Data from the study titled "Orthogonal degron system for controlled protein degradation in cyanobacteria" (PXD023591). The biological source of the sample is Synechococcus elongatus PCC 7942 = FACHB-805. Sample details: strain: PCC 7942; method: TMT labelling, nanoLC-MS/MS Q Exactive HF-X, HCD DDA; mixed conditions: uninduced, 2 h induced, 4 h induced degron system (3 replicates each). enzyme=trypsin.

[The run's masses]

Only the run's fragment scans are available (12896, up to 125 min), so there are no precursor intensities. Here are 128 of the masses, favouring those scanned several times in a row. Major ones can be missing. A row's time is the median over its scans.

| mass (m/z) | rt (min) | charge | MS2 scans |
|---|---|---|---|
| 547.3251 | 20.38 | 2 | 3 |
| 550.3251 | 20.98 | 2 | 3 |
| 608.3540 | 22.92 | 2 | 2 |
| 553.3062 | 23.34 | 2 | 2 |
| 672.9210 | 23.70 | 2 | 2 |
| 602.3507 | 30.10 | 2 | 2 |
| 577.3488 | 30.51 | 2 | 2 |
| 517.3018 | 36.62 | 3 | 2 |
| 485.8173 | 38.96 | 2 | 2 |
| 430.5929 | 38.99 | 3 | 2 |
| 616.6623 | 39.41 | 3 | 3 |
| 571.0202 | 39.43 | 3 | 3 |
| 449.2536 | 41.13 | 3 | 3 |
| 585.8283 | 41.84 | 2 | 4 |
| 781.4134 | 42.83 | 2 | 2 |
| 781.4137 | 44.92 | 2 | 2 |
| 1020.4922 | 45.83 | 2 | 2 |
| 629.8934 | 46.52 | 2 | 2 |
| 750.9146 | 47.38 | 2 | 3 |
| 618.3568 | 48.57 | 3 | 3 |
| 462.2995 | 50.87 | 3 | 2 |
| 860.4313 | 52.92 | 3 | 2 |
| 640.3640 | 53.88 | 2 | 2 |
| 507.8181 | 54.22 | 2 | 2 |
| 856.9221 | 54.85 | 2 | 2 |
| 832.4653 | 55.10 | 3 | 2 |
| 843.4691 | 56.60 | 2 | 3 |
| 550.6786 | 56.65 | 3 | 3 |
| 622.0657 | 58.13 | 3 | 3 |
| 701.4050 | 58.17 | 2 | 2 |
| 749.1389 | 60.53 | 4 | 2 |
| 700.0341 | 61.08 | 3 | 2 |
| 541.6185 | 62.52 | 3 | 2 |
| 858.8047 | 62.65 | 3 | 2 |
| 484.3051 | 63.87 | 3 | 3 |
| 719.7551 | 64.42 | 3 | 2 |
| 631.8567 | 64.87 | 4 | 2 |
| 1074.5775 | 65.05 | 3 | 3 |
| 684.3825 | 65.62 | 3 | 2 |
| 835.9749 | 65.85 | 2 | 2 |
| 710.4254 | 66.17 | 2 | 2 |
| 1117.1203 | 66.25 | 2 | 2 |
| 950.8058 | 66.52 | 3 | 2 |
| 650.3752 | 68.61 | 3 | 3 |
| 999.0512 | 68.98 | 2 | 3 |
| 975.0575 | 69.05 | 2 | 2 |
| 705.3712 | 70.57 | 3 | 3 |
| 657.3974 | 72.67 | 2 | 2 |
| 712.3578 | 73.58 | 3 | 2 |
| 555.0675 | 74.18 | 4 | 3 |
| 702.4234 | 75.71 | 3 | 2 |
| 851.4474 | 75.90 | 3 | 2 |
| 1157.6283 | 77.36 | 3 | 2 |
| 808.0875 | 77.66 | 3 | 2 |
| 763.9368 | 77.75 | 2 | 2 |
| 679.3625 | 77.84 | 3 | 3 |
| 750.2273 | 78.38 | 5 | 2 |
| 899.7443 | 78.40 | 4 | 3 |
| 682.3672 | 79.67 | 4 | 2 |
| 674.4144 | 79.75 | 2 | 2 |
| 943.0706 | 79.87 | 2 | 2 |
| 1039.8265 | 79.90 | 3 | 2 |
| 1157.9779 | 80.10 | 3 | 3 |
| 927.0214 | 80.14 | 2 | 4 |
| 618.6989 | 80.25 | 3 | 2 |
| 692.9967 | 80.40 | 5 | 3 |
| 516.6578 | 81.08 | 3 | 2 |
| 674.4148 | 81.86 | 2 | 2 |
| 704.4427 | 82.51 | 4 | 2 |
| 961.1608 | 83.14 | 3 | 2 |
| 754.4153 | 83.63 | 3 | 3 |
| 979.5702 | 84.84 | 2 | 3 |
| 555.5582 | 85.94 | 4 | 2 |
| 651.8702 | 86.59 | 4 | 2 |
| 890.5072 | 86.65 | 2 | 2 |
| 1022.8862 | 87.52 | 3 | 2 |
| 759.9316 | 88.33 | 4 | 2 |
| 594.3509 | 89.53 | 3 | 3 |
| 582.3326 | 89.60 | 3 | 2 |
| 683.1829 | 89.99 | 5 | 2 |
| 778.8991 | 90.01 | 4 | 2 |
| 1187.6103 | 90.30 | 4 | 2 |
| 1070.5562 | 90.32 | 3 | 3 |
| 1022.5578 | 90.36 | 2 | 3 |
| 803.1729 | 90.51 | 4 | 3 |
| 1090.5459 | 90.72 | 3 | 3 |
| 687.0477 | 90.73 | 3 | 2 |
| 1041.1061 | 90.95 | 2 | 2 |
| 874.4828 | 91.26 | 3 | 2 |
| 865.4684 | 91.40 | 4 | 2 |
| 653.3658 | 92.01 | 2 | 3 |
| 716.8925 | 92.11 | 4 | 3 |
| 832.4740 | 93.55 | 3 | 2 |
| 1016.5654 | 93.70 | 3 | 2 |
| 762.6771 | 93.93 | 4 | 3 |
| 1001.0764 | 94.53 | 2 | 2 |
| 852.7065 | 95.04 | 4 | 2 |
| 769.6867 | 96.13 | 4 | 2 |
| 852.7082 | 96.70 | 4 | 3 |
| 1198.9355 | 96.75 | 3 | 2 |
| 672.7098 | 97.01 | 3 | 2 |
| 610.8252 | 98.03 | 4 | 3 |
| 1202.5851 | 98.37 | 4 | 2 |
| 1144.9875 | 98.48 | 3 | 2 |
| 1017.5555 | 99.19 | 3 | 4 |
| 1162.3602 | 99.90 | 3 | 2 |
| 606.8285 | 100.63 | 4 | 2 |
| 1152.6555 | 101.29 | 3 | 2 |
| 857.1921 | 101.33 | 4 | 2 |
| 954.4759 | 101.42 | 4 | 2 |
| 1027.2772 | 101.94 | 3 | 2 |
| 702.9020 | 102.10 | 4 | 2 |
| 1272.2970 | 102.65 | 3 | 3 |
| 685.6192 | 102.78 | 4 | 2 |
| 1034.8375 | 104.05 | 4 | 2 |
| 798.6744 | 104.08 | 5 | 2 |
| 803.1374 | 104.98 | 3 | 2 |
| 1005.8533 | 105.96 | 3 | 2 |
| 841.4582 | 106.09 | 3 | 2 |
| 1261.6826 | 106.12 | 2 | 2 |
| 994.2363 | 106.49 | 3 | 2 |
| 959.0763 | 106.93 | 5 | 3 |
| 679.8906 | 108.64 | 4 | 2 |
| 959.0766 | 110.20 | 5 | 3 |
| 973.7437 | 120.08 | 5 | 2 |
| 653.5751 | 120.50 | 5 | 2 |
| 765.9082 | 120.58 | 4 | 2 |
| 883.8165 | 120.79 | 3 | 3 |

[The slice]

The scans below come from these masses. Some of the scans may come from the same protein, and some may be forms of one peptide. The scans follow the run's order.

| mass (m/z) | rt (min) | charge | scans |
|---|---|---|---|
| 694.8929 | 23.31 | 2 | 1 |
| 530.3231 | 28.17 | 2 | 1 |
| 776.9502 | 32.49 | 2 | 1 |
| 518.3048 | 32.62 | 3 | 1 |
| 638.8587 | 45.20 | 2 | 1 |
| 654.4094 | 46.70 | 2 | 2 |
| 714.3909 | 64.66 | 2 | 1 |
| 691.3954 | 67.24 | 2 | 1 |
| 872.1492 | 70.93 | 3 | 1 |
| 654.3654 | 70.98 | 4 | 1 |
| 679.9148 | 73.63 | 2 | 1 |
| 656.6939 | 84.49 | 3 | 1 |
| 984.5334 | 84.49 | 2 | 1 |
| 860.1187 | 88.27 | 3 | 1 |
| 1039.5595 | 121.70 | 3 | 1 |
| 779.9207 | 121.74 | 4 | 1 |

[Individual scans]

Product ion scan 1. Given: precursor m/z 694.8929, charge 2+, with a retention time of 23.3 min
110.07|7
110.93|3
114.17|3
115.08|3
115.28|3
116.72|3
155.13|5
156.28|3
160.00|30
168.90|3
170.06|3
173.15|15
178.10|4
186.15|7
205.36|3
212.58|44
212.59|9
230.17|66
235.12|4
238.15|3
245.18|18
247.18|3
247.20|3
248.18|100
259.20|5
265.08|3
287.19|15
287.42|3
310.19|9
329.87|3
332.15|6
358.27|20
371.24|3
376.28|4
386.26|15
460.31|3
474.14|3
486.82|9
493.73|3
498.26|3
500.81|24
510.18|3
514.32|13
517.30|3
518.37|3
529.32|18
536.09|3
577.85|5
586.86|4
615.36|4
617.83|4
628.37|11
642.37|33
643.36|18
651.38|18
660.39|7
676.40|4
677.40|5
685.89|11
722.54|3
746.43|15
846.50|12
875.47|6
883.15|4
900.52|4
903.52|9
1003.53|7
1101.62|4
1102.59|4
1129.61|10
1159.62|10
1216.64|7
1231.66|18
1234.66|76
Likeliest peptide: [+229.1629]-GVQEK[+229.1629]GPES
Reliability: near certain, 99%
From: Circadian clock oscillator protein KaiC (kaiC, Q79PF4)
Peaks accounted for:
230.17  intact tag
259.20  a1+
287.19  b1+
332.15  y3+
358.27  a2+
386.26  b2+
500.81  b5++
514.32  b3+
529.32  b6++
577.85  b7++
642.37  b8++
643.36  b4+
685.89  precursor-H2O++
746.43  y5+
875.47  y6+
1003.53  y7+
1102.59  y8+

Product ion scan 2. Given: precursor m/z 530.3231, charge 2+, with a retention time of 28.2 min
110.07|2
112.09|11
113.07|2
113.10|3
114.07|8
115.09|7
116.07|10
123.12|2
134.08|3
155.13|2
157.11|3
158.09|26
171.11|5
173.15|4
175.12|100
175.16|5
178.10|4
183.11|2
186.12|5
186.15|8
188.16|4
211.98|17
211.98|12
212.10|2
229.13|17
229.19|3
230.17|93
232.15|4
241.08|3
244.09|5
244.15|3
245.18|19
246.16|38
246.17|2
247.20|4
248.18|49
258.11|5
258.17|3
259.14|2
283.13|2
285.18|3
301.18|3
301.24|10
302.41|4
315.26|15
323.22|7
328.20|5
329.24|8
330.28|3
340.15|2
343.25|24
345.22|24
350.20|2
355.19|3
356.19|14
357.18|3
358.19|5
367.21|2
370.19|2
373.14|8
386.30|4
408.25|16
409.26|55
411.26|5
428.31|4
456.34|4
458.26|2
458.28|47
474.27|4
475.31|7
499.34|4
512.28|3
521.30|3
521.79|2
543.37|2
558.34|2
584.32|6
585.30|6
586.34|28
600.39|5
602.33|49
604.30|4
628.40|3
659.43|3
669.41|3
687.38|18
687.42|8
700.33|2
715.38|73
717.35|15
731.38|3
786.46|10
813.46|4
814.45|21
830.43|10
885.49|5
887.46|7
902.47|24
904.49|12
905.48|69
Likeliest peptide: [+229.1629]-IISGSPTR
Reliability: near certain, 99%
From: Circadian clock oscillator protein KaiC (kaiC, Q79PF4)
Peaks accounted for:
112.09  imm R-NH3
157.11  y1-H2O+
158.09  y1-NH3+
175.12  y1+
230.17  intact tag
259.14  y5++
315.26  a1+
343.25  b1+
356.19  y3-NH3+
456.34  b2+
543.37  b3+
600.39  b4+
604.30  y6+
659.43  a5+
669.41  b5-H2O+
687.42  b5+
Likely co-fragmented peptide: [+229.1629]-LDQEVAR, 2+, precursor 530.30. Ions: y2+ 246.16, y3+ 345.22, b2+ 458.28, y4+ 474.27, b3+ 586.34, y5+ 602.33, b4+ 715.38, y6+ 717.35, b5+ 814.45, b6+ 885.49

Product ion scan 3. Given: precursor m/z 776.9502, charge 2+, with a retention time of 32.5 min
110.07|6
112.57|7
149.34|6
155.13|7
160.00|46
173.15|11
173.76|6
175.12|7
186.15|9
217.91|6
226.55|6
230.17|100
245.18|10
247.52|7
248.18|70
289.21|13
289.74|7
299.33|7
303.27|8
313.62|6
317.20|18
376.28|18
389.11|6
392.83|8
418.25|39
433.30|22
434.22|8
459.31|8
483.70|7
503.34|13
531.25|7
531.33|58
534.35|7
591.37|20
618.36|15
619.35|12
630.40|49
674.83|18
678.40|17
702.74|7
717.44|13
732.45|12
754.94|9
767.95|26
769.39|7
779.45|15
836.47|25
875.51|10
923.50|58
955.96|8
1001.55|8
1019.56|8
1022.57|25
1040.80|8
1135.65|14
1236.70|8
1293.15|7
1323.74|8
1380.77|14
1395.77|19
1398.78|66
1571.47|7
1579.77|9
Likeliest peptide: [+229.1629]-STLVSGTSGTGK[+229.1629]
Reliability: near certain, 99%
From: Circadian clock oscillator protein KaiC (kaiC, Q79PF4)
Peaks accounted for:
230.17  intact tag
289.21  a1+
317.20  b1+
376.28  y1+
418.25  b2+
433.30  y2+
503.34  a3+
531.33  b3+
534.35  y3+
591.37  y4+
630.40  b4+
678.40  y5+
717.44  b5+
767.95  precursor-H2O++
779.45  y6+
836.47  y7+
875.51  b7+
923.50  y8+
1001.55  b9-H2O+
1019.56  b9+
1022.57  y9+
1135.65  y10+
1236.70  y11+

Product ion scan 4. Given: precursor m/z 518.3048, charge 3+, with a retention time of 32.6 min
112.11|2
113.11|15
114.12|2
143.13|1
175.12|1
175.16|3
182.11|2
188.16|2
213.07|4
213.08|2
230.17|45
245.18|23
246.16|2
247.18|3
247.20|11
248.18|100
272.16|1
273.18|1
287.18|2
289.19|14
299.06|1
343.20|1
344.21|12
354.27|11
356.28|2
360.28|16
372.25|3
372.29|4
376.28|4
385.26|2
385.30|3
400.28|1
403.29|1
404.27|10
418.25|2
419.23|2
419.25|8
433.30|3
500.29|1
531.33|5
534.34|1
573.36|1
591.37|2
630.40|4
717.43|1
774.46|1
Same neutral mass as scan 3, in a different charge state and at about the same time. The peaks in common include that scan's b2+, b3+, b4+, b5+, y1+, y2+, y3+ and y4+.
Likeliest peptide: [+229.1629]-STLVSGTSGTGK[+229.1629]
Reliability: very likely, 90%
From: Circadian clock oscillator protein KaiC (kaiC, Q79PF4)
Peaks accounted for:
230.17  intact tag
287.18  y4-H2O++
376.28  y1+
418.25  b2+
433.30  y2+
531.33  b3+
534.34  y3+
573.36  y4-H2O+
591.37  y4+
630.40  b4+
717.43  b5+
774.46  b6+

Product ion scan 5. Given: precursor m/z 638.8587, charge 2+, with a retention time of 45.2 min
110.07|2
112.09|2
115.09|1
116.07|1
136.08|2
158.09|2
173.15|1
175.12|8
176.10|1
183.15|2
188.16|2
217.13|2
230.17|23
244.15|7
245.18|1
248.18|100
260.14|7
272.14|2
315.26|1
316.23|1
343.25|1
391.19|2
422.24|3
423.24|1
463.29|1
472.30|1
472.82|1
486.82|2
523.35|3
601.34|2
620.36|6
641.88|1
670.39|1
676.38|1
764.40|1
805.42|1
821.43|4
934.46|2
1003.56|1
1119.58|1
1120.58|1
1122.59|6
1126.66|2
Likeliest peptide: [+229.1629]-IEEYGPIAR
Reliability: very likely, 90%
From: Circadian clock oscillator protein KaiC (kaiC, Q79PF4)
Peaks accounted for:
112.09  imm R-NH3
136.08  imm Y
158.09  y1-NH3+
175.12  y1+
230.17  intact tag
315.26  a1+
343.25  b1+
472.30  b2+
601.34  b3+
676.38  y6+
764.40  b4+
805.42  y7+
821.43  b5+
934.46  y8+

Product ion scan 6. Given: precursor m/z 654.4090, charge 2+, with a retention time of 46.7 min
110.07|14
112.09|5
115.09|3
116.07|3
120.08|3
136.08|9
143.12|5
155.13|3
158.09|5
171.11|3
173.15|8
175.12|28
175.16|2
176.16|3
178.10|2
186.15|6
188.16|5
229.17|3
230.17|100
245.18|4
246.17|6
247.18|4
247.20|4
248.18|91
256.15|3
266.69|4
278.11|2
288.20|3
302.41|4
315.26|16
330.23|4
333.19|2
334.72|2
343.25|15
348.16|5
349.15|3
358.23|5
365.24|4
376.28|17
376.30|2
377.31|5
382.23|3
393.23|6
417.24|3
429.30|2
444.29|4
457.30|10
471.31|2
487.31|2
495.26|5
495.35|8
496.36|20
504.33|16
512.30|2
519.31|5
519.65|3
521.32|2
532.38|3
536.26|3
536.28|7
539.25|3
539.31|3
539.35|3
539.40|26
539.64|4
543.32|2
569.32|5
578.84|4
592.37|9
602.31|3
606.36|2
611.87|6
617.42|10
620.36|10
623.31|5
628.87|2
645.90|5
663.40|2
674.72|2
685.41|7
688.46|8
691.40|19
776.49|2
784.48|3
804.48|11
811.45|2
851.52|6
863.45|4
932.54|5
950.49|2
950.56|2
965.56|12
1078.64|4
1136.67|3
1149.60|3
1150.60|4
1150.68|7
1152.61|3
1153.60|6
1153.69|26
Likeliest peptide: [+229.1629]-INYAIQK[+229.1629]
Reliability: near certain, 99%
From: Circadian clock oscillator protein KaiC (kaiC, Q79PF4)
Peaks accounted for:
136.08  imm Y
230.17  intact tag
315.26  a1+
343.25  b1+
349.15  int. NYA
376.28  y1+
429.30  a2+
457.30  b2+
487.31  y2-NH3+
504.33  y2+
592.37  a3+
617.42  y3+
620.36  b3+
645.90  precursor-NH3++
663.40  a4+
688.46  y4+
691.40  b4+
776.49  a5+
804.48  b5+
851.52  y5+
932.54  b6+
965.56  y6+

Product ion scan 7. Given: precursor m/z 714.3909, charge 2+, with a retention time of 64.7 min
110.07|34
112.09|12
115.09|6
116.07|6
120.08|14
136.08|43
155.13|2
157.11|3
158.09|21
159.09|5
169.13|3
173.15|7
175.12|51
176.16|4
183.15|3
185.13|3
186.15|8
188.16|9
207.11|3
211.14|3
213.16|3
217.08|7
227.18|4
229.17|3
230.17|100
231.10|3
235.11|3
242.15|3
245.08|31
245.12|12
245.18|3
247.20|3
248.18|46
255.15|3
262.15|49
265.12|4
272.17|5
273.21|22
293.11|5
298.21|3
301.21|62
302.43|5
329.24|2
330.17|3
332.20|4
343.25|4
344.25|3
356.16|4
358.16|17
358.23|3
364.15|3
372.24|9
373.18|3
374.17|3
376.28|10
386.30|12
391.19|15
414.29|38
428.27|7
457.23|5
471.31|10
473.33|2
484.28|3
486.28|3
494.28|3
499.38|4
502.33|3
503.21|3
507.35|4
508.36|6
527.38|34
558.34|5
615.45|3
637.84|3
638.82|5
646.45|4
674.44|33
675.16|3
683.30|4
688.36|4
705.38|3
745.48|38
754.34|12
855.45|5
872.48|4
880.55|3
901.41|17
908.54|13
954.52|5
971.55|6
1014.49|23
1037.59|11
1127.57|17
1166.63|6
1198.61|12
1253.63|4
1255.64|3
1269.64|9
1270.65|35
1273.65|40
Likeliest peptide: [+229.1629]-AILFAYEESR
Reliability: near certain, 99%
From: Circadian clock oscillator protein KaiC (kaiC, Q79PF4)
Peaks accounted for:
112.09  imm R-NH3
120.08  imm F
136.08  imm Y
157.11  y1-H2O+
158.09  y1-NH3+
175.12  y1+
207.11  int. AY-CO
217.08  int. ES
227.18  int. IL
230.17  intact tag
235.11  int. AY
245.12  y2-NH3+
262.15  y2+
265.12  int. YE-CO
273.21  a1+
293.11  int. YE
301.21  b1+
332.20  int. LFA
364.15  int. AYE
373.18  y3-H2O+
374.17  y3-NH3+
386.30  a2+
391.19  y3+
414.29  b2+
499.38  a3+
503.21  y4-NH3+
527.38  b3+
646.45  a4+
674.44  b4+
683.30  y5+
705.38  precursor-H2O++
745.48  b5+
754.34  y6+
880.55  a6+
901.41  y7+
908.54  b6+
1014.49  y8+
1037.59  b7+
1127.57  y9+
1166.63  b8+

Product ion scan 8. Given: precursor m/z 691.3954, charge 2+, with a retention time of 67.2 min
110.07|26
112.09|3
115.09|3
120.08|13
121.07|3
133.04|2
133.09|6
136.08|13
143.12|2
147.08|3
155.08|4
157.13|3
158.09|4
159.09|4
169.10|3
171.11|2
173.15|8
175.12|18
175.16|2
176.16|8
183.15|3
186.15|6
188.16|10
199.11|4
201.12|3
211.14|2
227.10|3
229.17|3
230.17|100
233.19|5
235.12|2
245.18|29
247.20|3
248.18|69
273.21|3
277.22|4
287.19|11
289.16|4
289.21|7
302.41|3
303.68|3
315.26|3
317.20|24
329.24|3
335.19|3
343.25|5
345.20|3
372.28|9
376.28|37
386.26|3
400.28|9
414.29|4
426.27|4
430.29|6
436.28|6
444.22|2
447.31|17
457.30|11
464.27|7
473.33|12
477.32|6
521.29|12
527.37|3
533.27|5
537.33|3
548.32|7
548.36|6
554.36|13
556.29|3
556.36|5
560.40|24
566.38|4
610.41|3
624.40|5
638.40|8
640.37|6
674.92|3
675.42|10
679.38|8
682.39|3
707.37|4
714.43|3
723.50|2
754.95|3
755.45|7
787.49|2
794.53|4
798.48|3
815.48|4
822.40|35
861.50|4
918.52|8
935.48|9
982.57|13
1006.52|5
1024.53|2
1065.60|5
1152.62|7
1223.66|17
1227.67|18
Likeliest peptide: [+229.1629]-SFGWDLAK[+229.1629]
Reliability: near certain, 99%
From: Circadian clock oscillator protein KaiC (kaiC, Q79PF4)
Peaks accounted for:
120.08  imm F
159.09  imm W
230.17  intact tag
289.21  a1+
317.20  b1+
376.28  y1+
430.29  y2-NH3+
436.28  a2+
447.31  y2+
464.27  b2+
521.29  b3+
560.40  y3+
675.42  y4+
679.38  a4+
682.39  precursor-H2O++
707.37  b4+
822.40  b5+
861.50  y5+
918.52  y6+
935.48  b6+
1006.52  b7+
1065.60  y7+

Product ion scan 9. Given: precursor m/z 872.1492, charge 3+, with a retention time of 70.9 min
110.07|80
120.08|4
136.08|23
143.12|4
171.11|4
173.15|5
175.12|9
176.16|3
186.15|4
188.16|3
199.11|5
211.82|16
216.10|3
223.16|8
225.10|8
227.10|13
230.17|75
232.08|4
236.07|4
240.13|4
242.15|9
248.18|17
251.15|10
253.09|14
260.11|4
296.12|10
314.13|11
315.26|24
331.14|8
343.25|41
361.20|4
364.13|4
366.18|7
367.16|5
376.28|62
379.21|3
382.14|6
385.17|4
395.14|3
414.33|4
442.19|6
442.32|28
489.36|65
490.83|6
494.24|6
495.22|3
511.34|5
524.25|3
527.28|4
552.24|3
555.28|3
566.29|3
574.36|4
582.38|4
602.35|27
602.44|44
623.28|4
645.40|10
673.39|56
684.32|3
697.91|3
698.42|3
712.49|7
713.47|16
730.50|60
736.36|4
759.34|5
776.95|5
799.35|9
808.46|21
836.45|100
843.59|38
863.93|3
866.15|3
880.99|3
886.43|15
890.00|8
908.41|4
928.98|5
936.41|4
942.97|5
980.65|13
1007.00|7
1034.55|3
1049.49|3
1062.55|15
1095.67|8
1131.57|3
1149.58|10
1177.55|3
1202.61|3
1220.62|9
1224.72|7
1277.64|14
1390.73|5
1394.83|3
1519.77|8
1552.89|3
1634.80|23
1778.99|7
Likeliest peptide: [+229.1629]-IVC[+57.0215]AYPESAGLEDHLQIIK[+229.1629]
Reliability: near certain, 99%
From: Circadian clock oscillator protein KaiC (kaiC, Q79PF4)
Peaks accounted for:
110.07  imm H
136.08  imm Y
143.12  int. GL-CO
171.11  int. GL
199.11  int. PE-CO
216.10  int. SAG
223.16  int. HL-CO
225.10  int. DH-CO
227.10  int. PE
230.17  intact tag
232.08  int. C[+57.0215]A
242.15  int. LQ
251.15  int. HL
253.09  int. DH
260.11  int. VC[+57.0215]
296.12  int. PES-H2O
314.13  int. PES
315.26  a1+
331.14  int. VC[+57.0215]A
343.25  b1+
364.13  int. EDH-H2O
366.18  int. DHL
376.28  y1+
379.21  int. HLQ
382.14  int. EDH
385.17  int. PESA
395.14  int. C[+57.0215]AY
414.33  a2+
442.19  int. PESAG
442.32  b2+
489.36  y2+
490.83  y6++
494.24  int. DHLQ
495.22  int. LEDH
555.28  int. PESAGL
574.36  a3+
602.35  b3+
602.44  y3+
645.40  a4+
673.39  b4+
697.91  y10++
698.42  y10++ isotope
712.49  y4-H2O+
713.47  y4-NH3+
730.50  y4+
776.95  y12++
808.46  a5+
836.45  b5+
843.59  y5+
866.15  precursor-H2O+++
880.99  y14-H2O++
886.43  b14++
890.00  y14++
942.97  b15++
980.65  y6+
1007.00  b16++
1034.55  a7+
1062.55  b7+
1095.67  y7+
1131.57  b8-H2O+
1149.58  b8+
1202.61  b9-H2O+
1220.62  b9+
1224.72  y8+
1277.64  b10+
1390.73  b11+
1394.83  y10+
1519.77  b12+
1552.89  y12+
1634.80  b13+
1778.99  y14+

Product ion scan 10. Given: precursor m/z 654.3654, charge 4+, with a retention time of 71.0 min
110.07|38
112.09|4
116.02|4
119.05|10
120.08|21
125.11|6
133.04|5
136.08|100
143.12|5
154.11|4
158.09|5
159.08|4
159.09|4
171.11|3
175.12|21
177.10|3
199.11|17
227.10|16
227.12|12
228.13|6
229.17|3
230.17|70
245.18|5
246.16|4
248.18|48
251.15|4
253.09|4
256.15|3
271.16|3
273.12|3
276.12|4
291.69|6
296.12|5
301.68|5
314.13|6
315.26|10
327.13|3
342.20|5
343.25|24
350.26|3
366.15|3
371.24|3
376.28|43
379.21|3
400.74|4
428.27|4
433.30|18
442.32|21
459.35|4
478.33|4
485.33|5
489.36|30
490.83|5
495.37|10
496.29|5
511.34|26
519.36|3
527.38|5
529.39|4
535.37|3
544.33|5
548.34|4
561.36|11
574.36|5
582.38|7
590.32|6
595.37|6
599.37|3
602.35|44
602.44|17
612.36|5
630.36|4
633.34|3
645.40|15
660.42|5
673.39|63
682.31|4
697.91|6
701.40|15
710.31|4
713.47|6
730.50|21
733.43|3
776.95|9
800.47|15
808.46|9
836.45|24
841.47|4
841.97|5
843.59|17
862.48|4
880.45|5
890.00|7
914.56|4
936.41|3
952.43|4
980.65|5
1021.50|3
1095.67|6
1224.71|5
Same neutral mass as scan 9, in a different charge state and at about the same time. Recurring here: scan 9's y5+, y6+, y6++, y7+, y8+, y10++, y12++ and y14++.
Likeliest peptide: [+229.1629]-IVC[+57.0215]AYPESAGLEDHLQIIK[+229.1629]
Reliability: near certain, 99%
From: Circadian clock oscillator protein KaiC (kaiC, Q79PF4)
Peaks accounted for:
110.07  imm H
133.04  imm C(cam)
136.08  imm Y
143.12  int. GL-CO
159.08  int. SA
171.11  int. GL
199.11  int. PE-CO
227.10  int. PE
230.17  intact tag
245.18  y2++
251.15  int. HL
253.09  int. DH
296.12  int. PES-H2O
314.13  int. PES
315.26  a1+
343.25  b1+
376.28  y1+
379.21  int. HLQ
442.32  b2+
489.36  y2+
490.83  y6++
548.34  y7++
574.36  a3+
602.35  b3+
602.44  y3+
645.40  a4+
673.39  b4+
697.91  y10++
713.47  y4-NH3+
730.50  y4+
733.43  y11++
776.95  y12++
808.46  a5+
836.45  b5+
841.47  y13++
841.97  y13++ isotope
843.59  y5+
890.00  y14++
980.65  y6+
1095.67  y7+
1224.71  y8+

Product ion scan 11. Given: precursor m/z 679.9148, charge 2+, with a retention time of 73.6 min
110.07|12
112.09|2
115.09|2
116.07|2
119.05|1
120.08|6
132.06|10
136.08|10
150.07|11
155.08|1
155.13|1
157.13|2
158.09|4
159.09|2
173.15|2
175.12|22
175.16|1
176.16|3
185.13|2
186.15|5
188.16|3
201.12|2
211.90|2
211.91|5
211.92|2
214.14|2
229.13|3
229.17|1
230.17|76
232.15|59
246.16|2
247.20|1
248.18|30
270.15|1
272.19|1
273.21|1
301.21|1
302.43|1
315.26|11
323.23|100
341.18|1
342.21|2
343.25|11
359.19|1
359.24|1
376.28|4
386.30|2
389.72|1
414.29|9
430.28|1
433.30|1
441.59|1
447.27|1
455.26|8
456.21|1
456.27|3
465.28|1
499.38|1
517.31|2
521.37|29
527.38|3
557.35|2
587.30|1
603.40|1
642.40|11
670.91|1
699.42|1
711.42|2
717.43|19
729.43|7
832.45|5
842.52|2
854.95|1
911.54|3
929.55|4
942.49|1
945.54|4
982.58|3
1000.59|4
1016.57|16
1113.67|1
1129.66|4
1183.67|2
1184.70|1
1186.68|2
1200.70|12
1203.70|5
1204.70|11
Likeliest peptide: [+229.1629]-IAIDSLSALAR
Reliability: near certain, 99%
From: Circadian clock oscillator protein KaiC (kaiC, Q79PF4)
Peaks accounted for:
112.09  imm R-NH3
158.09  y1-NH3+
175.12  y1+
229.13  y2-NH3+
230.17  intact tag
246.16  y2+
315.26  a1+
342.21  y3-NH3+
343.25  b1+
359.19  int. SLSA
359.24  y3+
386.30  a2+
414.29  b2+
430.28  y4+
499.38  a3+
517.31  y5+
527.38  b3+
642.40  b4+
670.91  precursor-H2O++
699.42  y7-H2O+
711.42  b5-H2O+
717.43  y7+
729.43  b5+
832.45  y8+
842.52  b6+
911.54  b7-H2O+
929.55  b7+
945.54  y9+
982.58  b8-H2O+
1000.59  b8+
1016.57  y10+
1113.67  b9+

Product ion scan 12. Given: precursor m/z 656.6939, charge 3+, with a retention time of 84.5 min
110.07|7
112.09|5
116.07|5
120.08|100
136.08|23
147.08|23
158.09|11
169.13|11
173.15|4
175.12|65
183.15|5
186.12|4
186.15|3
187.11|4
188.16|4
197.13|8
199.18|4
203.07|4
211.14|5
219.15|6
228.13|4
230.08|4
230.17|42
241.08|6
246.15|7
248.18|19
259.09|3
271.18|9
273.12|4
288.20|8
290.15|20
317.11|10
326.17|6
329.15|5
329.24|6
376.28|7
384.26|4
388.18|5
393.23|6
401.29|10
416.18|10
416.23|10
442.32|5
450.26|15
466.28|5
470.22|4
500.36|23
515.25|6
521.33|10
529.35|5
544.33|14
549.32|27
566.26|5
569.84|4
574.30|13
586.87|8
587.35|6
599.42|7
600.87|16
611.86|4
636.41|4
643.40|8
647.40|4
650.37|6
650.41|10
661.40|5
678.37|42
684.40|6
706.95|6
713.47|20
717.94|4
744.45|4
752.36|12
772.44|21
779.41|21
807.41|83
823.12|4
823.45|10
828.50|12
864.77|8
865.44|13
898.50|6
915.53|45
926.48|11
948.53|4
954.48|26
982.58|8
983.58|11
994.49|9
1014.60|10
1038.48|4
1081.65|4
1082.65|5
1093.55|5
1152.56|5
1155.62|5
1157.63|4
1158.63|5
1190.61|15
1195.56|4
Likeliest peptide: [+229.1629]-YGVEEFVSDNVVILR
Reliability: near certain, 99%
From: Circadian clock oscillator protein KaiC (kaiC, Q79PF4)
Peaks accounted for:
112.09  imm R-NH3
120.08  imm F
136.08  imm Y
158.09  y1-NH3+
175.12  y1+
187.11  int. VS
203.07  int. SD
230.08  int. DN
230.17  intact tag
241.08  int. EE-H2O
259.09  int. EE
271.18  y2-NH3+
288.20  y2+
317.11  int. SDN
329.15  int. DNV
384.26  y3-NH3+
393.23  b1+
401.29  y3+
416.18  int. VSDN
450.26  b2+
500.36  y4+
521.33  a3+
549.32  b3+
599.42  y5+
650.37  a4+
678.37  b4+
713.47  y6+
779.41  y14-H2O++
807.41  b5+
828.50  y7+
898.50  y8-NH3+
915.53  y8+
926.48  a6+
954.48  b6+
1014.60  y9+

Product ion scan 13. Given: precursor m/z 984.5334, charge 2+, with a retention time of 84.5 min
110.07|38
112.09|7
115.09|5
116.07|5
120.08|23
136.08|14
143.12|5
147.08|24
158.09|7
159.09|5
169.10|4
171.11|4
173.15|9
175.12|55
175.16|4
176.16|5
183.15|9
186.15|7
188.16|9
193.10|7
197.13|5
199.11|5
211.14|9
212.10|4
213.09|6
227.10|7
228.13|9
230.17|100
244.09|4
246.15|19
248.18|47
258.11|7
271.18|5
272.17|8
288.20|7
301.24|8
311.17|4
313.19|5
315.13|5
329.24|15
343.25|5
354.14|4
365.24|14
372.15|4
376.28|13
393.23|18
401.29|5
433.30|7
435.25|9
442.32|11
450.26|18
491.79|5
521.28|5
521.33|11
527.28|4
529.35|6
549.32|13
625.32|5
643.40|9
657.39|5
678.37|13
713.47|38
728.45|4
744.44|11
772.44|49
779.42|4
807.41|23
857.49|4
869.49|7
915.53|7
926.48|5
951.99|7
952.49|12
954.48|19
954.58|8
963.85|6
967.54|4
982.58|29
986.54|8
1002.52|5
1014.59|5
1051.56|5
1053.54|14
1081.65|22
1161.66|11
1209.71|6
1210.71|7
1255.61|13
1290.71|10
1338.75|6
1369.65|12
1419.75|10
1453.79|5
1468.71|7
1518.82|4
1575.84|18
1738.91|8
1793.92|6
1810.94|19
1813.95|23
Same neutral mass as scan 12, in a different charge state and at about the same time. Recurring here: that scan's b5+, b6+, y1+, y2+, y3+, y6+, y8+ and y9+.
Likeliest peptide: [+229.1629]-YGVEEFVSDNVVILR
Reliability: near certain, 99%
From: Circadian clock oscillator protein KaiC (kaiC, Q79PF4)
Peaks accounted for:
112.09  imm R-NH3
120.08  imm F
136.08  imm Y
158.09  y1-NH3+
175.12  y1+
230.17  intact tag
271.18  y2-NH3+
288.20  y2+
313.19  int. NVV
365.24  a1+
393.23  b1+
401.29  y3+
450.26  b2+
521.33  a3+
549.32  b3+
678.37  b4+
713.47  y6+
779.42  y14-H2O++
807.41  b5+
915.53  y8+
926.48  a6+
954.48  b6+
1014.59  y9+
1053.54  b7+
1161.66  y10+
1255.61  b9+
1290.71  y11+
1369.65  b10+
1419.75  y12+
1468.71  b11+
1518.82  y13+
1575.84  y14+

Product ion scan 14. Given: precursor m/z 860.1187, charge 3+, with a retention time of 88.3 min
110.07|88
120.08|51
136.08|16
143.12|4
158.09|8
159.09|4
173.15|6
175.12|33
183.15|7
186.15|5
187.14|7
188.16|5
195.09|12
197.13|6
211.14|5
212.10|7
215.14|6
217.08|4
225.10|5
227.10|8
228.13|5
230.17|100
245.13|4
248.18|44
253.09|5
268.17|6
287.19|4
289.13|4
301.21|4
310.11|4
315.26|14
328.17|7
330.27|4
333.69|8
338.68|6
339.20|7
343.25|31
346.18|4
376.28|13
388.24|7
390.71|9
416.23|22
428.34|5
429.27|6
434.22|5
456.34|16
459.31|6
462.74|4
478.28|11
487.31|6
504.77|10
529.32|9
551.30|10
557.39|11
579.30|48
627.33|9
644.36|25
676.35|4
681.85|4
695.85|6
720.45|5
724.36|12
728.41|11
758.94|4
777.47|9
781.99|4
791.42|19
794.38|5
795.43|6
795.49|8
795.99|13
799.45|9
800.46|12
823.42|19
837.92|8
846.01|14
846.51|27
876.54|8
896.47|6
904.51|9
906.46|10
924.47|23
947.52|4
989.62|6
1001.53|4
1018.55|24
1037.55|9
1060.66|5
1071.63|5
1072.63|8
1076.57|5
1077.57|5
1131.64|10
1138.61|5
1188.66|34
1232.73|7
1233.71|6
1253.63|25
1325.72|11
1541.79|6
Likeliest peptide: [+229.1629]-GEYPFTITDHGINIFPLGAMR
Reliability: near certain, 99%
From: Circadian clock oscillator protein KaiC (kaiC, Q79PF4)
Peaks accounted for:
110.07  imm H
120.08  imm F
136.08  imm Y
158.09  y1-NH3+
175.12  y1+
183.15  int. PL-CO
187.14  int. TI-CO
195.09  int. HG
197.13  int. TI-H2O
211.14  int. PL
215.14  int. TI
217.08  int. TD
225.10  int. DH-CO
228.13  int. IN
230.17  intact tag
245.13  int. PF
253.09  int. DH
268.17  int. PLG
287.19  b1+
289.13  y2-NH3+
310.11  int. DHG
328.17  int. PFT-H2O
339.20  int. PLGA
346.18  int. PFT
388.24  a2+
416.23  b2+
434.22  y4+
551.30  a3+
579.30  b3+
627.33  y6-NH3+
644.36  y6+
676.35  b4+
695.85  b10++
724.36  b11++
791.42  y7+
823.42  b5+
837.92  b13++
896.47  a6+
904.51  y8+
906.46  b6-H2O+
924.47  b6+
1001.53  y9-NH3+
1018.55  y9+
1037.55  b7+
1131.64  y10+
1138.61  b8+
1188.66  y11+
1253.63  b9+
1325.72  y12+
1541.79  y14+
Likely co-fragmented peptide: [+229.1629]-AQLGEAFEFDTETLNSDGVFR, 3+, precursor 859.09. Ions: b2+ 429.27, y4+ 478.28, b5+ 728.41, y7+ 794.38, b6+ 799.45

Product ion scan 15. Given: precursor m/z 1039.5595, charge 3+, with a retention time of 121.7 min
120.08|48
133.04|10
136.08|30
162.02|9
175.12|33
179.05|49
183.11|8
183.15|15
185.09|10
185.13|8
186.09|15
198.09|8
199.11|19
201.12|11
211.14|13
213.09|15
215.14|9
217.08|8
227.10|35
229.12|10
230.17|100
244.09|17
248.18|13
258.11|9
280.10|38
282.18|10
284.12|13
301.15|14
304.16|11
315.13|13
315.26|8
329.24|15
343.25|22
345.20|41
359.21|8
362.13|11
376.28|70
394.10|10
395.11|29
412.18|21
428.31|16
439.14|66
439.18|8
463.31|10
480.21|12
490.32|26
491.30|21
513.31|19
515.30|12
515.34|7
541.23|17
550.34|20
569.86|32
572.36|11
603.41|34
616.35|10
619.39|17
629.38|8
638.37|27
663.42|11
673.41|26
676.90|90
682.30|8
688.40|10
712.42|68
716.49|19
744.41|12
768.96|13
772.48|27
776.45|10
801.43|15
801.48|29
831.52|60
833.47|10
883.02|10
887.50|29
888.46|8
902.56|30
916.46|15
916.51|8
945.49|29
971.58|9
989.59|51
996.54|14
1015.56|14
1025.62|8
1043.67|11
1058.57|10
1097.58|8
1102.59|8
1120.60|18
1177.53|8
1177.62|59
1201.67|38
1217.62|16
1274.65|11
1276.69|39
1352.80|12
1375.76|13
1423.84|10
Likeliest peptide: [+229.1629]-LFILDASPDPEGQEVVGGFDLSALIER
Reliability: very likely, 90%
From: Circadian clock oscillator protein KaiC (kaiC, Q79PF4)
Peaks accounted for:
120.08  imm F
175.12  y1+
230.17  intact tag
284.12  int. PEG
304.16  y2+
315.13  int. EGQ
315.26  a1+
343.25  b1+
412.18  int. PEGQ
439.18  int. PDPE
490.32  b2+
541.23  int. PEGQE
603.41  b3+
688.40  y6+
716.49  b4+
801.48  y7+
831.52  b5+
902.56  b6+
916.51  y8+
971.58  b7-H2O+
989.59  b7+
1102.59  y10-H2O+
1120.60  y10+
1177.62  y11+
1201.67  b9+
1276.69  y12+
1375.76  y13+

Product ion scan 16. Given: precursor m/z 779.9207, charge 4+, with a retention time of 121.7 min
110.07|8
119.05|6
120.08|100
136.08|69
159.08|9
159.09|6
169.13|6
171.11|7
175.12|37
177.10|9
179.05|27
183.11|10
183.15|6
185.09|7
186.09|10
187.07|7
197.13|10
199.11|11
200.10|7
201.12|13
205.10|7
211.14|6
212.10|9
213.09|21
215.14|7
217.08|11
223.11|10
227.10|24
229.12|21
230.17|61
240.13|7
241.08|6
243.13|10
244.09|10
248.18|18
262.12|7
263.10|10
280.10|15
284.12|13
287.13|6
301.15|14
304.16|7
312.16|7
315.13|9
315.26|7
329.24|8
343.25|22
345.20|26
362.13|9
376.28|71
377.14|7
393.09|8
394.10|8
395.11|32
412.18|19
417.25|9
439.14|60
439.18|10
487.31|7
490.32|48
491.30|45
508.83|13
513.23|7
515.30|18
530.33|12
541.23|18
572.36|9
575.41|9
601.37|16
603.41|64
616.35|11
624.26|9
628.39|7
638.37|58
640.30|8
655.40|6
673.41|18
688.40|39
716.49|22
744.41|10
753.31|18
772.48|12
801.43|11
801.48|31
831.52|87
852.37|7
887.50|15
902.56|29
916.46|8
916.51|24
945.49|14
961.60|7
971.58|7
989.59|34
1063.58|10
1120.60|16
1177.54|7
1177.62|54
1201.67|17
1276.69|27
Same neutral mass as scan 15, at another charge and at about the same time. Shared peaks include that scan's y1+, y2+, y6+, y7+, y8+, y10+, y11+ and y12+.
Likeliest peptide: [+229.1629]-LFILDASPDPEGQEVVGGFDLSALIER
Reliability: near certain, 99%
From: Circadian clock oscillator protein KaiC (kaiC, Q79PF4)
Peaks accounted for:
120.08  imm F
175.12  y1+
230.17  intact tag
262.12  int. GGF
284.12  int. PEG
287.13  y2-NH3+
304.16  y2+
315.13  int. EGQ
315.26  a1+
343.25  b1+
377.14  int. GGFD
412.18  int. PEGQ
417.25  y3+
439.18  int. PDPE
490.32  b2+
530.33  y4+
541.23  int. PEGQE
575.41  a3+
601.37  y5+
603.41  b3+
624.26  int. PDPEGQ
640.30  int. PEGQEV
688.40  y6+
716.49  b4+
801.48  y7+
831.52  b5+
902.56  b6+
916.51  y8+
961.60  a7+
971.58  b7-H2O+
989.59  b7+
1063.58  y9+
1120.60  y10+
1177.62  y11+
1201.67  b9+
1276.69  y12+

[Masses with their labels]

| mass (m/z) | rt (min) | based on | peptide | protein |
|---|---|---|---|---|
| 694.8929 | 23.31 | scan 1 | [+229.1629]-GVQEK[+229.1629]GPES | kaiC |
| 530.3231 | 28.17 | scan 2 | [+229.1629]-IISGSPTR | kaiC |
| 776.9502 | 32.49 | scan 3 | [+229.1629]-STLVSGTSGTGK[+229.1629] | kaiC |
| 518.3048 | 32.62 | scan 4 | [+229.1629]-STLVSGTSGTGK[+229.1629] | kaiC |
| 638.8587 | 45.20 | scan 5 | [+229.1629]-IEEYGPIAR | kaiC |
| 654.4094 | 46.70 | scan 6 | [+229.1629]-INYAIQK[+229.1629] | kaiC |
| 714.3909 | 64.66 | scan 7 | [+229.1629]-AILFAYEESR | kaiC |
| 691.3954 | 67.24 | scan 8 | [+229.1629]-SFGWDLAK[+229.1629] | kaiC |
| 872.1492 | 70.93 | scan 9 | [+229.1629]-IVC[+57.0215]AYPESAGLEDHLQIIK[+229.1629] | kaiC |
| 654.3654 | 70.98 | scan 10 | [+229.1629]-IVC[+57.0215]AYPESAGLEDHLQIIK[+229.1629] | kaiC |
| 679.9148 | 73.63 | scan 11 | [+229.1629]-IAIDSLSALAR | kaiC |
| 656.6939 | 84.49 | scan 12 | [+229.1629]-YGVEEFVSDNVVILR | kaiC |
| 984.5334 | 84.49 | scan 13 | [+229.1629]-YGVEEFVSDNVVILR | kaiC |
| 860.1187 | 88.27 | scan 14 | [+229.1629]-GEYPFTITDHGINIFPLGAMR | kaiC |
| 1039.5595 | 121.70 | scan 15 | [+229.1629]-LFILDASPDPEGQEVVGGFDLSALIER | kaiC |
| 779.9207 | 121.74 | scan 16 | [+229.1629]-LFILDASPDPEGQEVVGGFDLSALIER | kaiC |

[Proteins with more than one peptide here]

- Scans 1, 2, 3, 4, 5, 6, 7, 8, 9, 10, 11, 12, 13, 14, 15 and 16: 12 peptides of Circadian clock oscillator protein KaiC (kaiC, Q79PF4). These scans cover residues 41-52, 89-96, 103-136, 185-208, 233-253, 312-321, 346-364, 375-385, 489-496 and 511-519 of its 519 residues.